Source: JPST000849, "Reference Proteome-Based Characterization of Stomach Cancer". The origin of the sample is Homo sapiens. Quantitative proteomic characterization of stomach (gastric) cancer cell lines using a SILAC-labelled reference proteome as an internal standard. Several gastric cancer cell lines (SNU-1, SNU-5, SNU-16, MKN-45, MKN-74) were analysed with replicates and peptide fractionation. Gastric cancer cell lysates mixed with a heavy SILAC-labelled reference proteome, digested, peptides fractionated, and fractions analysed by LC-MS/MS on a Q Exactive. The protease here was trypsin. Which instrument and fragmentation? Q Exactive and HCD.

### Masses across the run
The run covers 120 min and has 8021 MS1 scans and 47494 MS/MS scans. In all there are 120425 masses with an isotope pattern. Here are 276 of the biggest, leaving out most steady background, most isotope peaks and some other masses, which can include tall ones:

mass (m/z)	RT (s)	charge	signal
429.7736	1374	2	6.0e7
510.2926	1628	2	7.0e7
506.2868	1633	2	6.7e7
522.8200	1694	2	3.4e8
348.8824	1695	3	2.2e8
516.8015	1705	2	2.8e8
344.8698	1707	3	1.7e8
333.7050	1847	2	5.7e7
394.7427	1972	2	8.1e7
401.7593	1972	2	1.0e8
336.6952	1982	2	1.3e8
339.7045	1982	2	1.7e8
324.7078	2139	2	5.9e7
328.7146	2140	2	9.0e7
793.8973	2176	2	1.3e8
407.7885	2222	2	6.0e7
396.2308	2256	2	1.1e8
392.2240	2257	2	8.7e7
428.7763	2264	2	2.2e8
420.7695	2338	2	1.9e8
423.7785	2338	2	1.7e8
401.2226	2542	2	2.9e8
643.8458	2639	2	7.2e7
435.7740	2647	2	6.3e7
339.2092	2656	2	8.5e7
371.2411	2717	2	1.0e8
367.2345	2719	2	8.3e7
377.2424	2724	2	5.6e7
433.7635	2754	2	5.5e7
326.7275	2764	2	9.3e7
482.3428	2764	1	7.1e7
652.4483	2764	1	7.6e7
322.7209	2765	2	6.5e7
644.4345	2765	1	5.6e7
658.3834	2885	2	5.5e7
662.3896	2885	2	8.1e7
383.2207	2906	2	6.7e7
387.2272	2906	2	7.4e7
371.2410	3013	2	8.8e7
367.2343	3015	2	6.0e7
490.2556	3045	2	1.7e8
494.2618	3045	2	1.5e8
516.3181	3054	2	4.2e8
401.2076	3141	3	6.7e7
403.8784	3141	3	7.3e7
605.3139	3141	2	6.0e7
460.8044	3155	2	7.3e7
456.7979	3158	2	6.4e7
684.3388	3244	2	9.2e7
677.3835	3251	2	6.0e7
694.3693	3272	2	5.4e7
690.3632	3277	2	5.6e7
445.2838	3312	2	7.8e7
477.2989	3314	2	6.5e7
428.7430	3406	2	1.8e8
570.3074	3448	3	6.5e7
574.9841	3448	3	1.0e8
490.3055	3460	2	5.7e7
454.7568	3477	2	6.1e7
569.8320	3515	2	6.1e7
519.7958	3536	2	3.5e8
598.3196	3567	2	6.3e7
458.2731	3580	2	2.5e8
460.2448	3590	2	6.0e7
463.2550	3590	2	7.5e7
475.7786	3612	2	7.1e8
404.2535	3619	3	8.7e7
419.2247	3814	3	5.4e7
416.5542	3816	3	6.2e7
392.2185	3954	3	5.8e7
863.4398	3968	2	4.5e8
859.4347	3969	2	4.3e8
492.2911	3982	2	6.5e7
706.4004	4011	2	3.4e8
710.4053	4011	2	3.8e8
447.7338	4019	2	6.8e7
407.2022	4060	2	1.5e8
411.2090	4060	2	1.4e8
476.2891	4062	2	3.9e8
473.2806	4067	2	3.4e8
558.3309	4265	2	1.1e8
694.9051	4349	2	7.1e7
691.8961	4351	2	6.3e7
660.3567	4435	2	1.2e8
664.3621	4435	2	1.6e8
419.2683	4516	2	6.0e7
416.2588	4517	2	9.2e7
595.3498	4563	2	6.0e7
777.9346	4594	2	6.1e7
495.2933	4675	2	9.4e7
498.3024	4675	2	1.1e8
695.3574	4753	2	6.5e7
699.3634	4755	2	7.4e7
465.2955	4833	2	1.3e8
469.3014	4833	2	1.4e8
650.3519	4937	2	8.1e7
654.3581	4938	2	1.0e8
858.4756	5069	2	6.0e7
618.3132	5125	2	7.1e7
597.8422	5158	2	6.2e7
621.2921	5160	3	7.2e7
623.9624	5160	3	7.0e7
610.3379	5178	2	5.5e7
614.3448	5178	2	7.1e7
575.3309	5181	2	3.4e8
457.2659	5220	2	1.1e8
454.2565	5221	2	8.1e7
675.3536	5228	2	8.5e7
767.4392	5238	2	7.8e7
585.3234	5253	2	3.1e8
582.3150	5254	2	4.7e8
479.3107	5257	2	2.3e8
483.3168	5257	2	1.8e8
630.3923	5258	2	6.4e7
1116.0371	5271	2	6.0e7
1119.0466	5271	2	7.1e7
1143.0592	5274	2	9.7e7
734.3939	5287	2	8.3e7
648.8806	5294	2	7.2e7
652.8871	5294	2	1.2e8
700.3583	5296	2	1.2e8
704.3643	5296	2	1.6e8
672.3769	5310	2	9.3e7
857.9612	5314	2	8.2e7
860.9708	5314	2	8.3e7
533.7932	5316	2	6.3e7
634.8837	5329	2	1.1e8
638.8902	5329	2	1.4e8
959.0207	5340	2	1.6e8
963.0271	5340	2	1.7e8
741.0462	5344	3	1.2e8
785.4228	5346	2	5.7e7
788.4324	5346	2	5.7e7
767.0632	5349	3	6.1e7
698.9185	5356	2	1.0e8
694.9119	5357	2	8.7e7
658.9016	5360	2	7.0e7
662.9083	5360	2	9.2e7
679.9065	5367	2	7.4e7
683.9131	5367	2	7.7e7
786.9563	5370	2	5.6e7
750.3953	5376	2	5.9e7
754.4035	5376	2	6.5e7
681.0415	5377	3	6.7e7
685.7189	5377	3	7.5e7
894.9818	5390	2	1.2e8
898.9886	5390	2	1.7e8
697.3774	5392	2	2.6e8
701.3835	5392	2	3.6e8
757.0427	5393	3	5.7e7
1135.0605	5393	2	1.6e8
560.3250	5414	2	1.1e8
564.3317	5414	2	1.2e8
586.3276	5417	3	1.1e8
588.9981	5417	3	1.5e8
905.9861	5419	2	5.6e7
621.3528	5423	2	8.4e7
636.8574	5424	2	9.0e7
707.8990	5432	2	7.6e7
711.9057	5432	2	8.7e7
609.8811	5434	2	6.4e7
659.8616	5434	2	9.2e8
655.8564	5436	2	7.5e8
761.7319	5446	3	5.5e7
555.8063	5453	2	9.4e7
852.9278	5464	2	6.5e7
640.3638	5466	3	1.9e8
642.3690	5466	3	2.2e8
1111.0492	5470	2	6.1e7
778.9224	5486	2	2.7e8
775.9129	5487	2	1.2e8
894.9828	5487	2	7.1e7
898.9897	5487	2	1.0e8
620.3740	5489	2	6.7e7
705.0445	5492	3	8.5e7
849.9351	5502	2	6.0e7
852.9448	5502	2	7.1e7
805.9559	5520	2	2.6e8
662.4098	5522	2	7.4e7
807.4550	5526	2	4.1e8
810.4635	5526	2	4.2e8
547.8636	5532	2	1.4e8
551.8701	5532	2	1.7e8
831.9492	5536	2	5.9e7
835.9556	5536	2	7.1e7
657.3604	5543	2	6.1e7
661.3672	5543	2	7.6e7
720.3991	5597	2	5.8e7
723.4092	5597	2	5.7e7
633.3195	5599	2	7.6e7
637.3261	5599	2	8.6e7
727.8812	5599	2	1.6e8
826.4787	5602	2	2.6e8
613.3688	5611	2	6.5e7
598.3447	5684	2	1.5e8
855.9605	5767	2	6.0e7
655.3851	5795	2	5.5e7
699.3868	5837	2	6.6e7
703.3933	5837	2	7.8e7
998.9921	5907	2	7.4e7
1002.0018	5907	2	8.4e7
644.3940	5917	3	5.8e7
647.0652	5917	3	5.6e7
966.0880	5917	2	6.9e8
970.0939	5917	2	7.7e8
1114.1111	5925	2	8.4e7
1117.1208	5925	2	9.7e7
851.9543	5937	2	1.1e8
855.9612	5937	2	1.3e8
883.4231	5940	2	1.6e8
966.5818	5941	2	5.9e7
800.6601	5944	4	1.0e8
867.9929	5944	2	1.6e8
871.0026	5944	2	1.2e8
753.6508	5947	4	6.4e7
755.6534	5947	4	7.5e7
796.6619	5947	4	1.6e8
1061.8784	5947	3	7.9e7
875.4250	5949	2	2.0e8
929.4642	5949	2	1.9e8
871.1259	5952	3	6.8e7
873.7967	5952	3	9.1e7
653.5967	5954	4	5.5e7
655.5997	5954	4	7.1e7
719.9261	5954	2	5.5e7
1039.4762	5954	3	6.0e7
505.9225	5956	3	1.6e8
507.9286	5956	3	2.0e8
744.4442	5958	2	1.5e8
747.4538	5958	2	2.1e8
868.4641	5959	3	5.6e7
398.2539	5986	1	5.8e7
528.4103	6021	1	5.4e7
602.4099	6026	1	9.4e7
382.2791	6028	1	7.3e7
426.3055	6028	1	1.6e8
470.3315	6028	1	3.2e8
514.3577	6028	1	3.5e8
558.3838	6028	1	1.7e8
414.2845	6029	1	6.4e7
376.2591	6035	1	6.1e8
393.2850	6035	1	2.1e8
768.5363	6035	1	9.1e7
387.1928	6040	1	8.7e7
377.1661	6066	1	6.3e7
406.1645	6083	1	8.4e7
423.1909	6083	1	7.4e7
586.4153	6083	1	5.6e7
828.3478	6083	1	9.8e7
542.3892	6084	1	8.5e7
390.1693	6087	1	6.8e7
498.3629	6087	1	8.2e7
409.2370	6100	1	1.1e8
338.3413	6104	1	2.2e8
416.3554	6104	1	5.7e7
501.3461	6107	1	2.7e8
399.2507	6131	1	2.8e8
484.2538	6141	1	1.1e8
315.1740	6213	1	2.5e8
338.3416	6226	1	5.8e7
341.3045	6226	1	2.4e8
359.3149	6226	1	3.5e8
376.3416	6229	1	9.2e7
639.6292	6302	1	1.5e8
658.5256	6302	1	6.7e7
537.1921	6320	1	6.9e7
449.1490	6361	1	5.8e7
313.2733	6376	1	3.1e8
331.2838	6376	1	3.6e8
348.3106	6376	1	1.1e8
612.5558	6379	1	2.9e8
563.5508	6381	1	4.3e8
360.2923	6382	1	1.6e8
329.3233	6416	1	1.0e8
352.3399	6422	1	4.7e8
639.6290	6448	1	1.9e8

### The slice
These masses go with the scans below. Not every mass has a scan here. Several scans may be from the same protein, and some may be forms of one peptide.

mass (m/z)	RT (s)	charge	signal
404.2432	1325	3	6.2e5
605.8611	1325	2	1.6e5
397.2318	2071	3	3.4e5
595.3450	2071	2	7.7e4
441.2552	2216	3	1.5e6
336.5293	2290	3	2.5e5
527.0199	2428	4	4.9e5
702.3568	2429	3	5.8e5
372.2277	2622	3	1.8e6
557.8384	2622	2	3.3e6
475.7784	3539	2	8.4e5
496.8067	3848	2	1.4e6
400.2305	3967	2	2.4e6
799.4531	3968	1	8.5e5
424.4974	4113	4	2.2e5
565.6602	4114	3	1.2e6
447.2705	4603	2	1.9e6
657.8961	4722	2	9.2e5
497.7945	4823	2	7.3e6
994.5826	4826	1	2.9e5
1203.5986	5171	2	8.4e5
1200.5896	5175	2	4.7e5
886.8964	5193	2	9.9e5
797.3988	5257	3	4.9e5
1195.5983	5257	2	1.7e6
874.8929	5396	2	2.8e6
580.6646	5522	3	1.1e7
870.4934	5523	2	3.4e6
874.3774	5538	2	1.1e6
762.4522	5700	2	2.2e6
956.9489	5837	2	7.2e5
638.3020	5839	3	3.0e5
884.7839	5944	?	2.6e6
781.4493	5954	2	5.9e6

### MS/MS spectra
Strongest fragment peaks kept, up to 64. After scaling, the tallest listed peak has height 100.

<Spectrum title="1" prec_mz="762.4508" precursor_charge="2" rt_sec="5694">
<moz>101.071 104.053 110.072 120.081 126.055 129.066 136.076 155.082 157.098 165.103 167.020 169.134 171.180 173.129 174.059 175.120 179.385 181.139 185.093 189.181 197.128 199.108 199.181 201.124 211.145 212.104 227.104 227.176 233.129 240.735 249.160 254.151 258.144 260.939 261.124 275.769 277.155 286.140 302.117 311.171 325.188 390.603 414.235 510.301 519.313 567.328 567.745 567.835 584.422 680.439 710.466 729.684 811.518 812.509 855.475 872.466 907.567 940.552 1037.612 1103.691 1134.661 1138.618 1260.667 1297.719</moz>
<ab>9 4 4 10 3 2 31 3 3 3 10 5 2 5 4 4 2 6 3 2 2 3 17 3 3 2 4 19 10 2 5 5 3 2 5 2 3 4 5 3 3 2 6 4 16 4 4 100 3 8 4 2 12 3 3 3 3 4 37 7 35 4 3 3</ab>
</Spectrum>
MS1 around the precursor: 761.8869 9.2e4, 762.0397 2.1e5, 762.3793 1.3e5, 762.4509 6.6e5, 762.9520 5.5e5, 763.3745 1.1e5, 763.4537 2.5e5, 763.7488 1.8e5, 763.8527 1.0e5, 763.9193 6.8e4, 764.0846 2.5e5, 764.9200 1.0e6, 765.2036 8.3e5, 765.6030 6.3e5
Identified fragments: 181.139 is y1 +R(+6), 710.466 is y6, 811.518 is y7 +T, 940.552 is y8 +E, 1037.612 is y9 +P, 519.313 is y9^2, 1134.661 is y10 +P, 567.835 is y10^2, 1297.719 is y11 +Y, 227.176 is b2 +LL, 510.301 is y9-18^2, 199.181 is a2, 199.108 is PE-28 internal, 227.104 is PE internal, 233.129 is YP-28 internal, 249.160 is LY-28 internal, 261.124 is YP internal, 277.155 is LY internal, 120.081 is imm F, 136.076 is imm Y
Plausible peptides:
1. LLYPPETGLFLVR(+6) [0.99]
From: Tyrosine-protein kinase CSK (CSK, P41240)

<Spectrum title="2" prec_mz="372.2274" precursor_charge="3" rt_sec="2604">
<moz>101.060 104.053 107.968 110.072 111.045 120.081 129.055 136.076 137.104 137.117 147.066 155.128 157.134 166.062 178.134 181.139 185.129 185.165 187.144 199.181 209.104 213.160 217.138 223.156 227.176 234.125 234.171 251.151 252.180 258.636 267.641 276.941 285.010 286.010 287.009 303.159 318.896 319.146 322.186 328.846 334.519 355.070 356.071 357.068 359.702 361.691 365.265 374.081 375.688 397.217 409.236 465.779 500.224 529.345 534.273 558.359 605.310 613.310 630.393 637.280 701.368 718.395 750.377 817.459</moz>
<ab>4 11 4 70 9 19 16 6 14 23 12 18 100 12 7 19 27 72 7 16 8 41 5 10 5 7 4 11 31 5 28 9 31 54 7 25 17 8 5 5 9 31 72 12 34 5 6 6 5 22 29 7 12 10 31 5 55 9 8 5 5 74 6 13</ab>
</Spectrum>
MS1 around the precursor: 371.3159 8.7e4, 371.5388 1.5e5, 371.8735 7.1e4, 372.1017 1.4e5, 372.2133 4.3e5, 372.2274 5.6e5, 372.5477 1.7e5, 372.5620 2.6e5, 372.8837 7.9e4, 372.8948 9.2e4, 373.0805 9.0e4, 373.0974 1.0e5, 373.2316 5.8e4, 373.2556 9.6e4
Identified fragments: 181.139 is y1 +R(+6), 397.217 is y3 +SE, 534.273 is y4 +H, 267.641 is y4^2, 605.310 is y5 +A, 303.159 is y5^2, 718.395 is y6 +L, 359.702 is y6^2, 817.459 is y7 +V, 409.236 is y7^2, 465.779 is y8^2 +I, 185.129 is b2 +AL, 258.636 is y4-18^2, 701.368 is y6-17, 157.134 is a2, 185.165 is IV-28 internal, 199.181 is LI-28 internal, 209.104 is AH internal, 213.160 is IV internal, 227.176 is LI internal, 322.186 is LAH internal, 110.072 is imm H
Plausible peptides:
1. ALIVLAHSER(+6) [0.99]
From: NAD(P)H dehydrogenase [quinone] 1 (NQO1, P15559)

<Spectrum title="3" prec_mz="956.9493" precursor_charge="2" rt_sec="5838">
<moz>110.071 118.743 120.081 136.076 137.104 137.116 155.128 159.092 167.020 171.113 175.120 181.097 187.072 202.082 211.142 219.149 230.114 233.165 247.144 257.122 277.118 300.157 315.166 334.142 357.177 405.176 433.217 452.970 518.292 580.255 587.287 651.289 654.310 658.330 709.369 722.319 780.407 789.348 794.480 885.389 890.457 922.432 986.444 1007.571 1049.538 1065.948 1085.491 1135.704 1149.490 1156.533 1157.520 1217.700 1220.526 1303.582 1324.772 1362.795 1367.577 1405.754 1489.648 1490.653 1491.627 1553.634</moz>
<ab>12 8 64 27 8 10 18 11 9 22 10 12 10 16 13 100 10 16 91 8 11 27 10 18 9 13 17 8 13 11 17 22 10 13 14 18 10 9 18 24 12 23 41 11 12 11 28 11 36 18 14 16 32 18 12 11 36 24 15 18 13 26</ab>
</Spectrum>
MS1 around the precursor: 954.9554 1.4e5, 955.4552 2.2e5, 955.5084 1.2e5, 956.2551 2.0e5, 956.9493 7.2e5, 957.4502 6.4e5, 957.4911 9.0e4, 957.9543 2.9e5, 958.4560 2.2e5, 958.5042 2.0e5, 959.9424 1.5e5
Identified fragments: 155.128 is y1 +K(+8), 433.217 is y3 +YD, 580.255 is y4 +M(ox), 651.289 is y5 +A, 722.319 is y6 +A, 885.389 is y7 +Y, 986.444 is y8 +T, 1149.490 is y9 +Y, 1220.526 is y10 +A, 247.144 is b2 +VF, 137.116 is y1-18, 587.287 is y5-64, 658.330 is y6-64, 922.432 is y8-64, 1156.533 is y10-64, 219.149 is a2, 171.113 is IG internal, 187.072 is GE internal, 277.118 is EF internal, 300.157 is IGE internal, 334.142 is GEF internal, 405.176 is GEFA internal, 120.081 is imm F, 136.076 is imm Y
Plausible peptides:
1. VFIGEFAYTYAAM(ox)YDK(+8) [0.99]
From: NAD(P)H dehydrogenase [quinone] 1 (NQO1, P15559)

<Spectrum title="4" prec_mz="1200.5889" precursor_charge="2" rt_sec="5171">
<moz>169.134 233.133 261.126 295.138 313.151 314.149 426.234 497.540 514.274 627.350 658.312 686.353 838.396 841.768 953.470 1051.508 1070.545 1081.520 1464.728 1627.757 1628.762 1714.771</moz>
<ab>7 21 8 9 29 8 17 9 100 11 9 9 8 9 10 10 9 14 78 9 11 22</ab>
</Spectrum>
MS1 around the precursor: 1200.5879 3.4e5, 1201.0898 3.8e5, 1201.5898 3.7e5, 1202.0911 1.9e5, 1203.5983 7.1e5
Identified fragments: 514.274 is y5, 627.350 is y6 +I, 953.470 is y8 +YY, 1464.728 is y14, 1627.757 is y15 +Y, 1070.545 is y20^2, 261.126 is b2 +M(ox)I, 686.353 is b6, 233.133 is a2, 295.138 is PSQ-18 internal, 313.151 is PSQ internal, 426.234 is IPSQ internal, 1628.762 is y15 M+1
Plausible peptides:
1. M(ox)IPSQISYPASQGAYYIPGQGR [0.90]
From: Eukaryotic translation initiation factor 4 gamma 1 (EIF4G1, Q04637)

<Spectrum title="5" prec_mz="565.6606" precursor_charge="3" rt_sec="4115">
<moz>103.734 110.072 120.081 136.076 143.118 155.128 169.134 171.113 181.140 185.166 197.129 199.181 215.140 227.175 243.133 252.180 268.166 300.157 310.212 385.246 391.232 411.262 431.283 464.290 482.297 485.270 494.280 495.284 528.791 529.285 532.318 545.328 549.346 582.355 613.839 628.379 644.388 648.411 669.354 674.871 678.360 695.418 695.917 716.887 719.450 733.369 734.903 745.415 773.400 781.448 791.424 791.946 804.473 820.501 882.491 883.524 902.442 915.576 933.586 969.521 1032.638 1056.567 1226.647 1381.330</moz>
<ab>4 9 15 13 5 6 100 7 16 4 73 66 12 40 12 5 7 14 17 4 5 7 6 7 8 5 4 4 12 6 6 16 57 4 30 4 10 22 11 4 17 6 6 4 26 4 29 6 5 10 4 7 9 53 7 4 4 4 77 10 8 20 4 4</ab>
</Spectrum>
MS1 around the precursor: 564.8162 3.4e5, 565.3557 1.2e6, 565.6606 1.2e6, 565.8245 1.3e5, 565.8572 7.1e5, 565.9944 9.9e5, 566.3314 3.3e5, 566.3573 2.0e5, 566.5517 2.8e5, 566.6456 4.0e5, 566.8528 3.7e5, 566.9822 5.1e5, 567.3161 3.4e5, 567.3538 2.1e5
Identified fragments: 181.140 is y1 +R(+6), 431.283 is y3 +HL, 545.328 is y4 +N, 644.388 is y5 +V, 781.448 is y6 +H, 391.232 is y6^2, 882.491 is y7 +T, 969.521 is y8 +S, 485.270 is y8^2, 1056.567 is y9 +S, 528.791 is y9^2, 1226.647 is y11 +GI, 613.839 is y11^2, 678.360 is y12^2 +E, 734.903 is y13^2 +L, 227.175 is b2 +LL, 669.354 is y12-18^2, 199.181 is a2, 300.157 is LEG internal, 110.072 is imm H
Plausible peptides:
1. LLLEGISSTHVNHLR(+6) [0.99]
From: Endophilin-B2 (SH3GLB2, Q9NR46)

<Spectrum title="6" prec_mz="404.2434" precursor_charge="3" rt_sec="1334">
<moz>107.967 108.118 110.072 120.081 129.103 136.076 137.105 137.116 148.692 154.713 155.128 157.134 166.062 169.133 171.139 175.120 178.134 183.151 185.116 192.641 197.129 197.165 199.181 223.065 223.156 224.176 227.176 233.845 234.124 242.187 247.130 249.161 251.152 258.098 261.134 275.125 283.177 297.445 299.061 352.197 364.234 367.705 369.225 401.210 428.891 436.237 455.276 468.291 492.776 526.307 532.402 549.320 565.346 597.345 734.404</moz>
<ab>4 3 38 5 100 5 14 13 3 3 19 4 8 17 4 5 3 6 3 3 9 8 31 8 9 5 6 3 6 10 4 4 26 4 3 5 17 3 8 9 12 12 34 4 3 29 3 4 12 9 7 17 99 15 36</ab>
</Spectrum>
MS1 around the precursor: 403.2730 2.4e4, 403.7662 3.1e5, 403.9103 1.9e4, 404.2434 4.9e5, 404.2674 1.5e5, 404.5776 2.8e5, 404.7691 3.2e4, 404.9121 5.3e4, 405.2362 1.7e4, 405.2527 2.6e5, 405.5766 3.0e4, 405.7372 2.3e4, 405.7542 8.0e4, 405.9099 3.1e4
Identified fragments: 155.128 is y1 +K(+8), 455.276 is y4 +NSV, 526.307 is y5 +A, 597.345 is y6 +A, 734.404 is y7 +H, 367.705 is y7^2, 436.237 is y8^2 +H, 492.776 is y9^2 +L, 549.320 is y10^2 +L, 227.176 is b2 +IL, 137.116 is y1-18, 199.181 is a2, 364.234 is LLH internal, 110.072 is imm H
Plausible peptides:
1. ILLHHAANSVK(+8) [0.99]
From: Succinate-semialdehyde dehydrogenase, mitochondrial (ALDH5A1, P51649)

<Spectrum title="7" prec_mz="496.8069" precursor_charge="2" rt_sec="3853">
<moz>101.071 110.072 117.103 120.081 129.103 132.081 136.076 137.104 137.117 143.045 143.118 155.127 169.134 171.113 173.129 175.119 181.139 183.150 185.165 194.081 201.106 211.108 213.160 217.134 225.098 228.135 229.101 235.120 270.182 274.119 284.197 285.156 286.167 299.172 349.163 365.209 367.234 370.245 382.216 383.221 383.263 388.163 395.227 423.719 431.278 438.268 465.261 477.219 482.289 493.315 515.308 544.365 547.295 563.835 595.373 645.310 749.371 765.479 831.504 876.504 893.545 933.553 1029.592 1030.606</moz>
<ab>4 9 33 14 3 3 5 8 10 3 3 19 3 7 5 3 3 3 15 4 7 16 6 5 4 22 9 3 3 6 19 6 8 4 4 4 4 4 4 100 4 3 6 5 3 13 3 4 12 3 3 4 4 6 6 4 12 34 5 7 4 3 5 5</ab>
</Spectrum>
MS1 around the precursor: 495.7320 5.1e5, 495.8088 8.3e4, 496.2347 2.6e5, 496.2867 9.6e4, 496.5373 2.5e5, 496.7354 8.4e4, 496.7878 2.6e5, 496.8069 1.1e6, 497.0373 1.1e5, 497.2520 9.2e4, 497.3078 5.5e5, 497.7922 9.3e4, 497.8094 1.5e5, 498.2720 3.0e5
Identified fragments: 155.127 is y1 +K(+8), 286.167 is y2 +M, 383.221 is y3 +P, 482.289 is y4 +V, 595.373 is y5 +L, 765.479 is y7 +GL, 893.545 is y8 +Q, 228.135 is b2 +VQ, 285.156 is b3 +G, 137.117 is y1-18, 365.209 is y3-18, 465.261 is y4-17, 876.504 is y8-17, 211.108 is b2-17, 493.315 is b5-18, 143.118 is GL-28 internal, 171.113 is GL internal, 185.165 is LV-28 internal, 201.106 is PM-28 internal, 213.160 is LV internal, 229.101 is PM internal, 284.197 is GLL internal, 299.172 is QGL internal, 383.263 is GLLV internal, 101.071 is imm Q
Plausible peptides:
1. VQGLLVPMK(+8) [0.99]
From: Nuclear pore complex protein Nup214 (NUP214, P35658)

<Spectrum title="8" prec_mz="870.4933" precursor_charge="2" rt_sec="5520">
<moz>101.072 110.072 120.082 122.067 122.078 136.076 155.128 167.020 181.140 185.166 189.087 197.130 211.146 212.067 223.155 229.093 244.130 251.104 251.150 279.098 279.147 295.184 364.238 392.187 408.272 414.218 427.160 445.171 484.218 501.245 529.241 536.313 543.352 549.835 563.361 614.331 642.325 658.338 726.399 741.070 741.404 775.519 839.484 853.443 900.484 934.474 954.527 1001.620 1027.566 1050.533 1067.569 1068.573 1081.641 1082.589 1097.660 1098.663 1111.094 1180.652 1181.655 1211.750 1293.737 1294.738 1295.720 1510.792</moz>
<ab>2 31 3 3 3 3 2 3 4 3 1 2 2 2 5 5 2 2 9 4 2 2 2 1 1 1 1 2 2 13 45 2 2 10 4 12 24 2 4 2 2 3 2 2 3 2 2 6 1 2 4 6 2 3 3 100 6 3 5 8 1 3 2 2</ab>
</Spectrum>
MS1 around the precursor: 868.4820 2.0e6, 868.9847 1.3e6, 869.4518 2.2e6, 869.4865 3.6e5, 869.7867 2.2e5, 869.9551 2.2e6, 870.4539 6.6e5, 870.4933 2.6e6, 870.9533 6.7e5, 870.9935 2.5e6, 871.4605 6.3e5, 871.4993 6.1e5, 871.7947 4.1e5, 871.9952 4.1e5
Identified fragments: 181.140 is y1 +R(+6), 563.361 is y5, 775.519 is y7 +IV, 1001.620 is y9 +PE, 1098.663 is y10 +P, 549.835 is y10^2, 1211.750 is y11 +L, 279.098 is b2 +DY, 392.187 is b3 +L, 529.241 is b4 +H, 642.325 is b5 +L, 1081.641 is y10-17, 251.104 is a2, 501.245 is a4, 614.331 is a5, 197.130 is VP internal, 211.146 is LP internal, 223.155 is LH-28 internal, 251.150 is LH internal, 364.238 is LHL internal, 414.218 is YLH internal, 536.313 is PPEIV internal, 110.072 is imm H, 136.076 is imm Y
Plausible peptides:
1. DYLHLPPEIVPATLR(+6) [0.99]
From: Small ribosomal subunit protein eS10 (RPS10, P46783)

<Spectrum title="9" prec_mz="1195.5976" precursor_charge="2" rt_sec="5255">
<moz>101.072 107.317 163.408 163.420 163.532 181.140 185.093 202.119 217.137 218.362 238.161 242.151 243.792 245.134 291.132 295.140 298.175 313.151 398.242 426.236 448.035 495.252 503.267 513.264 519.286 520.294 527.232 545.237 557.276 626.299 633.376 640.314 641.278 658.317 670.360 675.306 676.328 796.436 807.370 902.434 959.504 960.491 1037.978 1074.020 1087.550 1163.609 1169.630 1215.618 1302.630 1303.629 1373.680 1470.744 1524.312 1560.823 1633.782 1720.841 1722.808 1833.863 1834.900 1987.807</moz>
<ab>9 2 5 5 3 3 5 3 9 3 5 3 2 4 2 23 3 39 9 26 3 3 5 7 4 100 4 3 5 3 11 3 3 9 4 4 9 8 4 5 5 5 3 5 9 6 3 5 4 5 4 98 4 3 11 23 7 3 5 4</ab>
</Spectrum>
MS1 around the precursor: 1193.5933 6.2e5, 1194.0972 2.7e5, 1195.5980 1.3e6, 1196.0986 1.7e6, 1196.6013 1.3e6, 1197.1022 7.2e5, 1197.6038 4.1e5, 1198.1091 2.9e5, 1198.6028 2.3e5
Identified fragments: 181.140 is y1 +R(+6), 238.161 is y2 +G, 520.294 is y5 +PGQ, 633.376 is y6 +I, 796.436 is y7 +Y, 959.504 is y8 +Y, 1087.550 is y10 +GA, 1215.618 is y11 +Q, 1373.680 is y13 +AS, 1470.744 is y14 +P, 1633.782 is y15 +Y, 1720.841 is y16 +S, 245.134 is b2 +MI, 557.276 is b5 +PSQ, 670.360 is b6 +I, 1303.629 is b12, 503.267 is y5-17, 902.434 is b8-18, 217.137 is a2, 185.093 is PS internal, 242.151 is QI internal, 295.140 is PSQ-18 internal, 298.175 is IPS internal, 313.151 is PSQ internal, 426.236 is IPSQ internal, 513.264 is PSQIS internal, 676.328 is PSQISY internal, 101.072 is imm Q
Plausible peptides:
1. MIPSQISYPASQGAYYIPGQGR(+6) [0.99]
From: Eukaryotic translation initiation factor 4 gamma 1 (EIF4G1, Q04637)

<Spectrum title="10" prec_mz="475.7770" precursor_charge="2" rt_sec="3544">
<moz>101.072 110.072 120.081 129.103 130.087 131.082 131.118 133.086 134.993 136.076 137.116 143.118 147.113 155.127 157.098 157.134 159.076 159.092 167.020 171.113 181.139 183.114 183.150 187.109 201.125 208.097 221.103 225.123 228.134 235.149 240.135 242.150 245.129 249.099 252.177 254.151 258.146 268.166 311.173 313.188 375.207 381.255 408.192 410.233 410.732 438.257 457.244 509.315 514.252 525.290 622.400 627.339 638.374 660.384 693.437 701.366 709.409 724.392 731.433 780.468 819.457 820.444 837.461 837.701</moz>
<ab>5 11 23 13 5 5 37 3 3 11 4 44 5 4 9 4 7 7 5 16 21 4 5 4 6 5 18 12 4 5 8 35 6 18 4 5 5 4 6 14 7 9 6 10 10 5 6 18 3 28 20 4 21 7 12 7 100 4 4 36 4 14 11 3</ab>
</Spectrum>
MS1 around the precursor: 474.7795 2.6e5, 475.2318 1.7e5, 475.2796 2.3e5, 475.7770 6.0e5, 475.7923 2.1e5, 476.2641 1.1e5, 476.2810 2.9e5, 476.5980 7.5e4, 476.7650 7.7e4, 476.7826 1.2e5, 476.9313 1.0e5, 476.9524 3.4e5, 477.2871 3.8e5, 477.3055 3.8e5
Identified fragments: 181.139 is y1 +R(+6), 252.177 is y2 +A, 438.257 is y3 +W, 525.290 is y4 +S, 638.374 is y5 +I, 709.409 is y6 +A, 242.150 is b2 +LQ, 313.188 is b3 +A, 235.149 is y2-17, 819.457 is y7-18, 820.444 is y7-17, 410.233 is y7-18^2, 225.123 is b2-17, 101.072 is imm Q, 159.092 is imm W, 410.732 is y7-18^2 M+1
Plausible peptides:
1. LQAISWAR(+6) [0.90]
From: CTP synthase 2 (CTPS2, Q9NRF8)

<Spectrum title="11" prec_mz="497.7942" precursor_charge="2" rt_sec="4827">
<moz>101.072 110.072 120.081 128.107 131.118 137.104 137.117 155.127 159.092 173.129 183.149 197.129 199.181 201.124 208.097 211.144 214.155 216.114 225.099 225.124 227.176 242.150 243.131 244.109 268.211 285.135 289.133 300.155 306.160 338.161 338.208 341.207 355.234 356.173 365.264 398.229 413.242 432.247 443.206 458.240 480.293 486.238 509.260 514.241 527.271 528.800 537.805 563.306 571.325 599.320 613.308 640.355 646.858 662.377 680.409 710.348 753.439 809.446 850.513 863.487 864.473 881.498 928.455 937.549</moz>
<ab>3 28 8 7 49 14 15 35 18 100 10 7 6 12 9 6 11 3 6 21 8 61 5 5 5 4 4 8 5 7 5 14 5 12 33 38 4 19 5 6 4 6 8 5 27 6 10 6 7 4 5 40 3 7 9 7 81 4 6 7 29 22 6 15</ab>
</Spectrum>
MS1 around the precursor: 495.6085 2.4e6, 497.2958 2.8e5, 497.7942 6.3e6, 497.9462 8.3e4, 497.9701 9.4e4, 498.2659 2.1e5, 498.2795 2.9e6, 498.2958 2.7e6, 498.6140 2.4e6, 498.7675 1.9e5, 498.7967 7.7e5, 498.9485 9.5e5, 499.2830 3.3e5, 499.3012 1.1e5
Identified fragments: 155.127 is y1 +K(+8), 341.207 is y2 +W, 398.229 is y3 +G, 527.271 is y4 +E, 640.355 is y5 +L, 753.439 is y6 +I, 881.498 is y7 +Q, 242.150 is b2 +IQ, 355.234 is b3 +I, 137.117 is y1-18, 509.260 is y4-18, 863.487 is y7-18, 864.473 is y7-17, 432.247 is y7-18^2, 225.124 is b2-17, 338.208 is b3-17, 214.155 is a2, 199.181 is IL-28 internal, 216.114 is GW-28 internal, 227.176 is IL internal, 244.109 is GW internal, 300.155 is LEG internal, 413.242 is ILEG internal, 486.238 is LEGW internal, 101.072 is imm Q, 159.092 is imm W
Plausible peptides:
1. IQILEGWK(+8) [0.99]
From: NAD(P)H dehydrogenase [quinone] 1 (NQO1, P15559)

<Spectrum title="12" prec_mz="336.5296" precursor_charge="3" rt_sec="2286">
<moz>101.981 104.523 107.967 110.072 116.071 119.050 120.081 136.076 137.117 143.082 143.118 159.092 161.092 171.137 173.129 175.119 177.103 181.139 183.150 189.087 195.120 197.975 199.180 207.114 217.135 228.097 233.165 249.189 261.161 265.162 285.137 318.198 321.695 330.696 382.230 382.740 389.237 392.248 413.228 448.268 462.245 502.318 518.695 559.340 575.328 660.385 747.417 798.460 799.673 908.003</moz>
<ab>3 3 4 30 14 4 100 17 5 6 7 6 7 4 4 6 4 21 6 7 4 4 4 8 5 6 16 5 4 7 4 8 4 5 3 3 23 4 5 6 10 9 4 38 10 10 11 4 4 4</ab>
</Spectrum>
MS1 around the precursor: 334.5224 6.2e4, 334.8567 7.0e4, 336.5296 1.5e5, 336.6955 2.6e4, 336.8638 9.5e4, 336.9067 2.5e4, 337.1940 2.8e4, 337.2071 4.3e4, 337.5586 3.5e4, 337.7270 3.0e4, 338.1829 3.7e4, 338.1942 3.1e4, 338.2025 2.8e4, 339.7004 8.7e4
Identified fragments: 181.139 is y1 +R(+6), 318.198 is y2 +H, 389.237 is y3 +A, 195.120 is y3^2, 502.318 is y4 +L, 559.340 is y5 +G, 660.385 is y6 +T, 330.696 is y6^2, 747.417 is y7 +S, 261.161 is b2 +LF, 321.695 is y6-18^2, 233.165 is a2, 161.092 is ST-28 internal, 189.087 is ST internal, 110.072 is imm H, 120.081 is imm F
Plausible peptides:
1. LFSTGLAHR(+6) [0.99]
From: ATP-dependent RNA helicase DDX51 (DDX51, Q8N8A6)

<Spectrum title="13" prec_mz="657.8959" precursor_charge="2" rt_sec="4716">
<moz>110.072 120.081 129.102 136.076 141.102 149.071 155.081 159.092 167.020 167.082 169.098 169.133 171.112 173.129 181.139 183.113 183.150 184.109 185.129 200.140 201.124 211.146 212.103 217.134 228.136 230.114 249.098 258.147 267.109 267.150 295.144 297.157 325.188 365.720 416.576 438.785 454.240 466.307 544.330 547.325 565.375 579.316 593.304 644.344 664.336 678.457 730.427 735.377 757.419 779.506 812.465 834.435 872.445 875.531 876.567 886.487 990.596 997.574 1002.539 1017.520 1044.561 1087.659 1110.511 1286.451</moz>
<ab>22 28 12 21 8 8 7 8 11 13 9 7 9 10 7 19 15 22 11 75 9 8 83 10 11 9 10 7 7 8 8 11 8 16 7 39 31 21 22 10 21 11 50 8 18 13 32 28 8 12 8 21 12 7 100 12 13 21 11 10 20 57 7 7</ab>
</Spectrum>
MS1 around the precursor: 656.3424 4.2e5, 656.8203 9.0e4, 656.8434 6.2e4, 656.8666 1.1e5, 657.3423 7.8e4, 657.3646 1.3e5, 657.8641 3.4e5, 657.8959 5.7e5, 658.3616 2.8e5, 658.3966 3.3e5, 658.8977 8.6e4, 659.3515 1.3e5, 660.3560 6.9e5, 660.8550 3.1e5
Identified fragments: 181.139 is y1 +R(+6), 466.307 is y4 +TIA, 565.375 is y5 +V, 678.457 is y6 +L, 779.506 is y7 +T, 876.567 is y8 +P, 438.785 is y8^2, 990.596 is y9 +N, 1087.659 is y10 +P, 544.330 is y10^2, 228.136 is b2 +NL, 325.188 is b3 +P, 200.140 is a2
Plausible peptides:
1. NLPNPTLVTIAR(+6) [0.99]
From: UPF0489 protein C5orf22 (C5orf22, Q49AR2)

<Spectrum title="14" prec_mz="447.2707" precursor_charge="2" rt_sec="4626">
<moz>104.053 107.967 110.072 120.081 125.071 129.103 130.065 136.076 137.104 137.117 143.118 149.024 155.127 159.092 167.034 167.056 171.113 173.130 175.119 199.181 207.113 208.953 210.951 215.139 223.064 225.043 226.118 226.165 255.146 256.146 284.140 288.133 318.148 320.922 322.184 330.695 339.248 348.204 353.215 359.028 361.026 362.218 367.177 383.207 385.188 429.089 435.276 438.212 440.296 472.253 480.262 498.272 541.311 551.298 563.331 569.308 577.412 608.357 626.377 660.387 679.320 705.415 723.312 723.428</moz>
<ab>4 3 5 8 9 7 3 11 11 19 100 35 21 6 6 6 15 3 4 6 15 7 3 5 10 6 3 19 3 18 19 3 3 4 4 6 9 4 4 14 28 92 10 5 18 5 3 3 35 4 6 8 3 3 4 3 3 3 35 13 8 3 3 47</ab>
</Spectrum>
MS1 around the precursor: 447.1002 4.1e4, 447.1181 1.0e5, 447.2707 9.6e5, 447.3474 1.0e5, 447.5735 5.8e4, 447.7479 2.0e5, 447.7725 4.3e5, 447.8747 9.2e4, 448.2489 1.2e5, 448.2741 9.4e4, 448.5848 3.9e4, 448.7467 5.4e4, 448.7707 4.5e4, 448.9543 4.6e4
Identified fragments: 155.127 is y1 +K(+8), 226.165 is y2 +A, 339.248 is y3 +L, 440.296 is y4 +T, 626.377 is y5 +W, 723.428 is y6 +P, 362.218 is y6^2, 171.113 is b2 +GL, 137.117 is y1-18, 705.415 is y6-18, 353.215 is y6-18^2, 143.118 is a2, 215.139 is TL internal, 256.146 is PW-28 internal, 284.140 is PW internal, 288.133 is WT internal, 367.177 is PWT-18 internal, 385.188 is PWT internal, 472.253 is WTLA internal, 498.272 is LPWT internal, 569.308 is PWTLA internal, 159.092 is imm W
Plausible peptides:
1. GLPWTLAK(+8) [0.99]
From: Oxaloacetate tautomerase FAHD1, mitochondrial (FAHD1, Q6P587)

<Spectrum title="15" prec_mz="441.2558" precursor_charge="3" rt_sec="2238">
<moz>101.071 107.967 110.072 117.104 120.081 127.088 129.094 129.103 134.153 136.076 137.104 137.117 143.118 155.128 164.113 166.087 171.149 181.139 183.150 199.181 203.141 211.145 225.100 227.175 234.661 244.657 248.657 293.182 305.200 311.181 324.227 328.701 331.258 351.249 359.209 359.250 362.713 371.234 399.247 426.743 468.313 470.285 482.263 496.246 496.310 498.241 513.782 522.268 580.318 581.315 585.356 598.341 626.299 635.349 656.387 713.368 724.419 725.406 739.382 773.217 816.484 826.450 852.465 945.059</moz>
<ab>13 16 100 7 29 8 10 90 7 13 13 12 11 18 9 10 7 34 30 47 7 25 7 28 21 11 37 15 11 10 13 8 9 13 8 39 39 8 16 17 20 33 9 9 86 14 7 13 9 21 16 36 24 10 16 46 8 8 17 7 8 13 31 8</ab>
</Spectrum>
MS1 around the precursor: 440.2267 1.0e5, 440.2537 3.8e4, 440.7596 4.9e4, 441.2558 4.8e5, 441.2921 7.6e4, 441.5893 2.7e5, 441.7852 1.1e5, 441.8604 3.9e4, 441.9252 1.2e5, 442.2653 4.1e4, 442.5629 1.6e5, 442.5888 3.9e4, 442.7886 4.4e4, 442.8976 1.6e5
Identified fragments: 181.139 is y1 +R(+6), 399.247 is y3 +AF, 470.285 is y4 +A, 598.341 is y5 +Q, 713.368 is y6 +D, 826.450 is y7 +L, 482.263 is y8^2 +H, 580.318 is y10^2 +PV, 359.250 is b3 +R(+6)PV, 496.310 is b4 +H, 248.657 is b4^2, 305.200 is b5^2 +L, 724.419 is b6 +D, 362.713 is b6^2, 426.743 is b7^2 +Q, 164.113 is y1-17, 311.181 is y2-17, 581.315 is y5-17, 331.258 is a3, 468.313 is a4, 101.071 is imm Q, 110.072 is imm H, 120.081 is imm F
Plausible peptides:
1. R(+6)PVHLDQAAFR(+6) [0.99]
From: 5'-3' exoribonuclease 2 (XRN2, Q9H0D6)

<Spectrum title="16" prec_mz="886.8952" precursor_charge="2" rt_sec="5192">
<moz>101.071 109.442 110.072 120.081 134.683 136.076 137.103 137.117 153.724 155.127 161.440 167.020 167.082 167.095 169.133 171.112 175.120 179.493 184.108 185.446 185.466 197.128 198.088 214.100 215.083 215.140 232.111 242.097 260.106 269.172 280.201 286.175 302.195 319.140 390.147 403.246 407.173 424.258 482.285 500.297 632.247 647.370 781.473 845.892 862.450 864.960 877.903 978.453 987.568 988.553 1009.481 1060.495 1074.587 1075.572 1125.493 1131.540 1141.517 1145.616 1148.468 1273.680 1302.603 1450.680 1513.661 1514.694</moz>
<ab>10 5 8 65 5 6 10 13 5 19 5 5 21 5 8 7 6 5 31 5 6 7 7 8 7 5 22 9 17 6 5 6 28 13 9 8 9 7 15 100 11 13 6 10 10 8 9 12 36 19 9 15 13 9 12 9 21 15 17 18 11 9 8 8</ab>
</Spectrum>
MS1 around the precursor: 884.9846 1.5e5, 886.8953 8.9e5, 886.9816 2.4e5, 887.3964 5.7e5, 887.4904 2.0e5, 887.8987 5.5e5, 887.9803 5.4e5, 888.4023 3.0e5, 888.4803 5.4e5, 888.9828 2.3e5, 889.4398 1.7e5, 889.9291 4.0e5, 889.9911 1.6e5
Identified fragments: 155.127 is y1 +K(+8), 302.195 is y2 +F, 403.246 is y3 +T, 500.297 is y4 +P, 647.370 is y5 +F, 862.450 is y7 +NT, 1009.481 is y8 +M(ox), 1513.661 is y13, 260.106 is b2 +QM, 407.173 is b3 +F, 137.117 is y1-18, 482.285 is y4-18, 242.097 is b2-18, 390.147 is b3-17, 632.247 is b6-17, 101.071 is a1, 232.111 is a2, 877.903 is p-18^2, 319.140 is FGN internal, 120.081 is imm F
Plausible peptides:
1. QMFGNADM(ox)NTFPTFK(+8) [0.99]
From: ATP synthase peripheral stalk subunit F6, mitochondrial (ATP5PF, P18859)

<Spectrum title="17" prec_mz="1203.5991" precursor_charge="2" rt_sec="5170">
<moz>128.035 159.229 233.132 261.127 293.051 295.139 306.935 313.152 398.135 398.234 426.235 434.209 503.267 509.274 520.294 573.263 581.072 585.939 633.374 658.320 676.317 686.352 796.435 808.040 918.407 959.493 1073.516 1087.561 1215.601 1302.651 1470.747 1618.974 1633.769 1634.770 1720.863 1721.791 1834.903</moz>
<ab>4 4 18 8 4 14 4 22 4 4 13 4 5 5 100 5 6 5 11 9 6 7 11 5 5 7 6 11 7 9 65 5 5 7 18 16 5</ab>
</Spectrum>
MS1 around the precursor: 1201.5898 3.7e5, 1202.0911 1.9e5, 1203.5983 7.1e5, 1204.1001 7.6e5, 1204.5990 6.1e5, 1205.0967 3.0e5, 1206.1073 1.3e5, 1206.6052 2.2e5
Relative to scan 4, this peptide measures about 6.02 Da heavier. Shared peaks include that scan's b2 and b6. Shifted by that mass: that scan's y5 to 520.294, y6 to 633.374, y8 to 959.493, y14 to 1470.747.
Identified fragments: 520.294 is y5, 633.374 is y6 +I, 796.435 is y7 +Y, 959.493 is y8 +Y, 1087.561 is y10 +GA, 1215.601 is y11 +Q, 1302.651 is y12 +S, 1470.747 is y14 +PA, 1720.863 is y16 +SY, 1073.516 is y20^2, 261.127 is b2 +M(ox)I, 573.263 is b5 +PSQ, 686.352 is b6 +I, 503.267 is y5-17, 509.274 is b5-64, 233.132 is a2, 295.139 is PSQ-18 internal, 313.152 is PSQ internal, 426.235 is IPSQ internal
Plausible peptides:
1. M(ox)IPSQISYPASQGAYYIPGQGR(+6) [0.99]
From: Eukaryotic translation initiation factor 4 gamma 1 (EIF4G1, Q04637)

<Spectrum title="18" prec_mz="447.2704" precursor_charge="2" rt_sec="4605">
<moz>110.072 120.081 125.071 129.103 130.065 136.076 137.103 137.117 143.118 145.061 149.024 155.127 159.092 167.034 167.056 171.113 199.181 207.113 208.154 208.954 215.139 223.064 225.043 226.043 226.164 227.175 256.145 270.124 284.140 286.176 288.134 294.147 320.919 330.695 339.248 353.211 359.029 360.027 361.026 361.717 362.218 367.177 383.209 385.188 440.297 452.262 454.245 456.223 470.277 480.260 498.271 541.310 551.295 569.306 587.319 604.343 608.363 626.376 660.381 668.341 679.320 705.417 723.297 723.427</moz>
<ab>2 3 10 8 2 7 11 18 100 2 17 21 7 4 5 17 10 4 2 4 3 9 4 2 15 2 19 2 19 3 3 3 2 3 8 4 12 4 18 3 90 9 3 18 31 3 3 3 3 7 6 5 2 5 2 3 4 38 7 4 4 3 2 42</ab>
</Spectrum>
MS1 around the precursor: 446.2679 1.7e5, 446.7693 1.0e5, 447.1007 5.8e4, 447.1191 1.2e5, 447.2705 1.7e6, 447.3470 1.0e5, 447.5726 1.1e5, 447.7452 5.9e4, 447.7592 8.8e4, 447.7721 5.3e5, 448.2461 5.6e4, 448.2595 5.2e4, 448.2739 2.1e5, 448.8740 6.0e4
The same precursor as scan 14 and at about the same time. Recurring here: scan 14's b2, y1, y2, y3, y4, y5, y6 and y6^2.
Identified fragments: 155.127 is y1 +K(+8), 226.164 is y2 +A, 339.248 is y3 +L, 440.297 is y4 +T, 626.376 is y5 +W, 723.427 is y6 +P, 362.218 is y6^2, 171.113 is b2 +GL, 454.245 is b4 +PW, 137.117 is y1-18, 208.154 is y2-18, 608.363 is y5-18, 705.417 is y6-18, 353.211 is y6-18^2, 143.118 is a2, 215.139 is TL internal, 256.145 is PW-28 internal, 270.124 is WT-18 internal, 284.140 is PW internal, 286.176 is TLA internal, 288.134 is WT internal, 367.177 is PWT-18 internal, 385.188 is PWT internal, 498.271 is LPWT internal, 569.306 is PWTLA internal, 159.092 is imm W
Plausible peptides:
1. GLPWTLAK(+8) [0.99]
From: Oxaloacetate tautomerase FAHD1, mitochondrial (FAHD1, Q6P587)

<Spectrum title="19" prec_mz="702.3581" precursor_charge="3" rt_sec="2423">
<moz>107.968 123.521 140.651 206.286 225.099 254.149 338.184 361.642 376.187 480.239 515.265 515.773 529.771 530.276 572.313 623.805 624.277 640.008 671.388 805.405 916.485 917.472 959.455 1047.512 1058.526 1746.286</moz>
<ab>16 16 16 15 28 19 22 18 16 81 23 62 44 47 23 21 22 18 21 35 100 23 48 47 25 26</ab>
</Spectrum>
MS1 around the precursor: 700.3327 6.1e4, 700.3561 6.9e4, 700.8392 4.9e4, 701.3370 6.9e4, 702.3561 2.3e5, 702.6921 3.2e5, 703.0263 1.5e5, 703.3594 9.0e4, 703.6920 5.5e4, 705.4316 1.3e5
Identified fragments: 572.313 is y6, 671.388 is y7 +V, 916.485 is y10 +GTS, 1047.512 is y11 +M, 225.099 is b2 +SH, 338.184 is b3 +L, 805.405 is b8, 959.455 is b10 +PG, 480.239 is b10^2, 1058.526 is b11 +V, 529.771 is b11^2, 623.805 is b13^2 +MG, 515.265 is y11-18^2, 254.149 is PGV internal, 530.276 is b11^2 M+1
Plausible peptides:
1. SHLVHGSSPGVMGTSVATSASK(+8) [0.90]
From: Nuclear pore complex protein Nup214 (NUP214, P35658)

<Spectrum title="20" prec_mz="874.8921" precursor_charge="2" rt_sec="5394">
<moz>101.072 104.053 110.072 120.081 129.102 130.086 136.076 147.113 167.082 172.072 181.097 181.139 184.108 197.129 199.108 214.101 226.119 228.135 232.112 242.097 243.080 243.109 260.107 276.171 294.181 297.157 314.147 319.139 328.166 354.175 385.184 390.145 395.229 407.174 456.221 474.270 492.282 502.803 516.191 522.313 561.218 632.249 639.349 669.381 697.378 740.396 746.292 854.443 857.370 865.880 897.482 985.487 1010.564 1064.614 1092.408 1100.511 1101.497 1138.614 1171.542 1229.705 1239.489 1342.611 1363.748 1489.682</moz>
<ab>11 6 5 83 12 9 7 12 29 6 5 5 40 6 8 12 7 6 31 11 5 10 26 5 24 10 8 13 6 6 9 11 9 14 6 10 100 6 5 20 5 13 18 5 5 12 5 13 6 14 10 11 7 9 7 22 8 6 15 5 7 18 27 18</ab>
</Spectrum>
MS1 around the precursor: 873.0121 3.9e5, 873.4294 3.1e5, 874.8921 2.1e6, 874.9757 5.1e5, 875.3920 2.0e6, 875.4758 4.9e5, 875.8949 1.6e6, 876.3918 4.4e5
Relative to scan 16, the neutral mass is about 24.01 Da lighter. The peaks in common include scan 16's b2 and b3. Shifted by that mass: scan 16's y8 to 985.487, y13 to 1489.682.
Identified fragments: 147.113 is y1 +K, 294.181 is y2 +F, 395.229 is y3 +T, 492.282 is y4 +P, 639.349 is y5 +F, 740.396 is y6 +T, 854.443 is y7 +N, 985.487 is y8 +M, 1100.511 is y9 +D, 1171.542 is y10 +A, 1342.611 is y12 +GN, 1489.682 is y13 +F, 260.107 is b2 +QM, 407.174 is b3 +F, 129.102 is y1-18, 130.086 is y1-17, 276.171 is y2-18, 474.270 is y4-18, 242.097 is b2-18, 243.080 is b2-17, 390.145 is b3-17, 561.218 is b5-17, 632.249 is b6-17, 746.292 is b7-18, 1239.489 is b11-18, 101.072 is a1, 232.112 is a2, 865.880 is p-18^2, 172.072 is GN internal, 181.097 is PT-18 internal, 199.108 is PT internal, 243.109 is GNA internal, 319.139 is FGN internal, 104.053 is imm M, 120.081 is imm F
Plausible peptides:
1. QMFGNADMNTFPTFK [0.99]
From: ATP synthase peripheral stalk subunit F6, mitochondrial (ATP5PF, P18859)

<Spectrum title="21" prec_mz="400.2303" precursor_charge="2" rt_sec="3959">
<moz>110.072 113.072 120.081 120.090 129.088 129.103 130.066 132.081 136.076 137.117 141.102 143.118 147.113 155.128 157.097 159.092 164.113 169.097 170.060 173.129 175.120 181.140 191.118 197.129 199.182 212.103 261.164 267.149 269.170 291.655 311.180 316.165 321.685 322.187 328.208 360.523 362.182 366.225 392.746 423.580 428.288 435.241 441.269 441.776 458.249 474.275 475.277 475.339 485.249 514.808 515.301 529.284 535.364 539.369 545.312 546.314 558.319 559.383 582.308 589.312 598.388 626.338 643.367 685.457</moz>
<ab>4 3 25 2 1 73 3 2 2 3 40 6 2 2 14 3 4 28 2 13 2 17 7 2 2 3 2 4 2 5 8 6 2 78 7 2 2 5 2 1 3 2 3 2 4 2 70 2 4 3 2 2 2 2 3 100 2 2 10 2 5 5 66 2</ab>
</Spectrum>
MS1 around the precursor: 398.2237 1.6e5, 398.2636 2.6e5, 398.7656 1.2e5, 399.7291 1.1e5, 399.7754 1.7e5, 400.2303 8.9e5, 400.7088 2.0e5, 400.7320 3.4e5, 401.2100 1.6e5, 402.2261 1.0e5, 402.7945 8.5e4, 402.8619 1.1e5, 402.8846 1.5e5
Identified fragments: 181.140 is y1 +R(+6), 328.208 is y2 +F, 475.277 is y3 +F, 546.314 is y4 +A, 643.367 is y5 +P, 322.187 is y5^2, 157.097 is b2 +GV, 164.113 is y1-17, 311.180 is y2-17, 458.249 is y3-17, 529.284 is y4-17, 626.338 is y5-17, 129.103 is a2, 141.102 is PA-28 internal, 169.097 is PA internal, 197.129 is VP internal, 316.165 is PAF internal, 120.081 is imm F
Plausible peptides:
1. GVPAFFR(+6) [0.99]
From: 5'-3' exoribonuclease 2 (XRN2, Q9H0D6)

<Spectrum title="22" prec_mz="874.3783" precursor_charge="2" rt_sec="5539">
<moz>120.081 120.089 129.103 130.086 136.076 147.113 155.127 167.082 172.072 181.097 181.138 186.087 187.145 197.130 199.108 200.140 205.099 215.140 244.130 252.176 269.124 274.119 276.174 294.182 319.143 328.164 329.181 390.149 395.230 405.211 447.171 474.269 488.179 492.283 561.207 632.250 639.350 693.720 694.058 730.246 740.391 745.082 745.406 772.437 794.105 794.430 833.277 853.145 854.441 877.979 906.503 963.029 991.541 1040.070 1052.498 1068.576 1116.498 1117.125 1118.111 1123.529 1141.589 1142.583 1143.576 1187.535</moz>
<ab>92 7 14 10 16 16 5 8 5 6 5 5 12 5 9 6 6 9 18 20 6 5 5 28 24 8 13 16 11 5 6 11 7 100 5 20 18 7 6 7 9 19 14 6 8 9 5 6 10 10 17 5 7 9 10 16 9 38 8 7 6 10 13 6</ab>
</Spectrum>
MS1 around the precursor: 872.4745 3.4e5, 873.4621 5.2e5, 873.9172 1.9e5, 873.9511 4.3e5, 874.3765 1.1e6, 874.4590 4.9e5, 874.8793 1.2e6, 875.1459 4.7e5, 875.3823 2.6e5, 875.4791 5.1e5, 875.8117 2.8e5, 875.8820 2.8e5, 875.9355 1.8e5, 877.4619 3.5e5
Relative to scan 20, this peptide measures about 1.03 Da lighter. Shared peaks include that scan's y1, y2, y3, y4, y5, y6 and y7.
Identified fragments: 147.113 is y1 +K, 294.182 is y2 +F, 395.230 is y3 +T, 492.283 is y4 +P, 639.350 is y5 +F, 740.391 is y6 +T, 854.441 is y7 +N, 1116.498 is y9 +DM(ox), 1187.535 is y10 +A, 390.149 is b3 +(pyro)-QMF, 447.171 is b4 +G, 561.207 is b5 +N, 632.250 is b6 +A, 129.103 is y1-18, 130.086 is y1-17, 474.269 is y4-18, 1052.498 is y9-64, 730.246 is b7-17, 172.072 is GN internal, 181.097 is PT-18 internal, 186.087 is NA internal, 199.108 is PT internal, 205.099 is FG internal, 319.143 is FGN internal, 120.081 is imm F
Plausible peptides:
1. (pyro)-QMFGNADM(ox)NTFPTFK [0.99]
From: ATP synthase peripheral stalk subunit F6, mitochondrial (ATP5PF, P18859)

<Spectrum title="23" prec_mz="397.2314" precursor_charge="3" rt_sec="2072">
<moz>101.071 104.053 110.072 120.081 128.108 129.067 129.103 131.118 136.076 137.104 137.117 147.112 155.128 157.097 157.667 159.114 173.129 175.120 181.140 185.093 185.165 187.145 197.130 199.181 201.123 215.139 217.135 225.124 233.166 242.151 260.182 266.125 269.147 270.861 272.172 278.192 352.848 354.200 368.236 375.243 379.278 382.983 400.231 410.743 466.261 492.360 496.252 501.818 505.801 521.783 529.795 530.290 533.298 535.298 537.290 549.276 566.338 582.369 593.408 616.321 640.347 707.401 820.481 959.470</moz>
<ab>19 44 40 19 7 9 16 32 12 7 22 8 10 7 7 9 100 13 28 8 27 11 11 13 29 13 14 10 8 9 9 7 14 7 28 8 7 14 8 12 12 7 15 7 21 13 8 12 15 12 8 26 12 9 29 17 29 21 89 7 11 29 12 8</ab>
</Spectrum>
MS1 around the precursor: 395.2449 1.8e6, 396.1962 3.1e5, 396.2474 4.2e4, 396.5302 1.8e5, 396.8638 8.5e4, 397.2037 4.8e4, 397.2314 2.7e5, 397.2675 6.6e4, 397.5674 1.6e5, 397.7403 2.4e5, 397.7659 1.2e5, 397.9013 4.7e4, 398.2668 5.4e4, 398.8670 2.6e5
Identified fragments: 175.120 is y1 +R, 272.172 is y2 +P, 400.231 is y3 +Q, 537.290 is y4 +H, 269.147 is y4^2, 707.401 is y6 +GL, 354.200 is y6^2, 820.481 is y7 +L, 410.743 is y7^2, 242.151 is b2 +LQ, 530.290 is y9-17^2, 225.124 is b2-17, 101.071 is imm Q, 110.072 is imm H
Plausible peptides:
1. LQQLGLHQPR [0.99]
From: ATP-dependent RNA helicase DDX51 (DDX51, Q8N8A6)

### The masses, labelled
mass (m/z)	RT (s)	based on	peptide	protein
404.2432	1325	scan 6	ILLHHAANSVK(+8)	ALDH5A1
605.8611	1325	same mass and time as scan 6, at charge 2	ILLHHAANSVK(+8)	ALDH5A1
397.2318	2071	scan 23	LQQLGLHQPR	DDX51
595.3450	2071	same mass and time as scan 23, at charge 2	LQQLGLHQPR	DDX51
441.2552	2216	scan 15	R(+6)PVHLDQAAFR(+6)	XRN2
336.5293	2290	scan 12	LFSTGLAHR(+6)	DDX51
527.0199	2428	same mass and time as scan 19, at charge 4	SHLVHGSSPGVMGTSVATSASK(+8)	NUP214
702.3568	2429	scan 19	SHLVHGSSPGVMGTSVATSASK(+8)	NUP214
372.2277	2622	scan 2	ALIVLAHSER(+6)	NQO1
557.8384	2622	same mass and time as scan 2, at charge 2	ALIVLAHSER(+6)	NQO1
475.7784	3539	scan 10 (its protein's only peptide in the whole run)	LQAISWAR(+6)	CTPS2 (rests on one peptide)
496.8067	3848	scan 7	VQGLLVPMK(+8)	NUP214
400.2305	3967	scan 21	GVPAFFR(+6)	XRN2
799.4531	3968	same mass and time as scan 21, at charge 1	GVPAFFR(+6)	XRN2
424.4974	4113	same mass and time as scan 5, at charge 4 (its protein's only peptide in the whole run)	LLLEGISSTHVNHLR(+6)	SH3GLB2 (rests on one peptide)
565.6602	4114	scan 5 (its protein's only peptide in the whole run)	LLLEGISSTHVNHLR(+6)	SH3GLB2 (rests on one peptide)
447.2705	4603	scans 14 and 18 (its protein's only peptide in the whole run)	GLPWTLAK(+8)	FAHD1 (rests on one peptide)
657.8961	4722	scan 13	NLPNPTLVTIAR(+6)	C5orf22
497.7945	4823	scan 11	IQILEGWK(+8)	NQO1
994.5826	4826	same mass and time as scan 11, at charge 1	IQILEGWK(+8)	NQO1
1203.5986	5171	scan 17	M(ox)IPSQISYPASQGAYYIPGQGR(+6)	EIF4G1
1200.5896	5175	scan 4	M(ox)IPSQISYPASQGAYYIPGQGR	EIF4G1
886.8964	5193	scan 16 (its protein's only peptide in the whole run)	QMFGNADM(ox)NTFPTFK(+8)	ATP5PF (rests on one peptide)
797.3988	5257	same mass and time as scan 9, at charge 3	MIPSQISYPASQGAYYIPGQGR(+6)	EIF4G1
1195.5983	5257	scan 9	MIPSQISYPASQGAYYIPGQGR(+6)	EIF4G1
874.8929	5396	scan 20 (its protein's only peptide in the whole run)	QMFGNADMNTFPTFK	ATP5PF (rests on one peptide)
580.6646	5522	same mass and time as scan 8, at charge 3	DYLHLPPEIVPATLR(+6)	RPS10
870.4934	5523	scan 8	DYLHLPPEIVPATLR(+6)	RPS10
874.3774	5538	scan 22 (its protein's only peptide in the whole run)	(pyro)-QMFGNADM(ox)NTFPTFK	ATP5PF (rests on one peptide)
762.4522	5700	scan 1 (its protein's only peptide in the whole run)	LLYPPETGLFLVR(+6)	CSK (rests on one peptide)
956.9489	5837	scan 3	VFIGEFAYTYAAM(ox)YDK(+8)	NQO1
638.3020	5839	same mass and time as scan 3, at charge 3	VFIGEFAYTYAAM(ox)YDK(+8)	NQO1
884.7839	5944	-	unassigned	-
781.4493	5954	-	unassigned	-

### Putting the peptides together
- Scans 2, 3 and 11: 3 peptides of NAD(P)H dehydrogenase [quinone] 1 (NQO1, P15559). These scans cover residues 6-15, 120-135 and 202-209 of its 274 residues.
- Scans 7 and 19: 2 peptides of Nuclear pore complex protein Nup214 (NUP214, P35658). These scans cover residues 84-92 and 1038-1059 of its 2090 residues.
- Scans 12 and 23: 2 peptides of ATP-dependent RNA helicase DDX51 (DDX51, Q8N8A6). These scans cover residues 441-459 of its 666 residues.
- Scans 15 and 21: 2 peptides of 5'-3' exoribonuclease 2 (XRN2, Q9H0D6). These scans cover residues 2-8 and 806-816 of its 950 residues.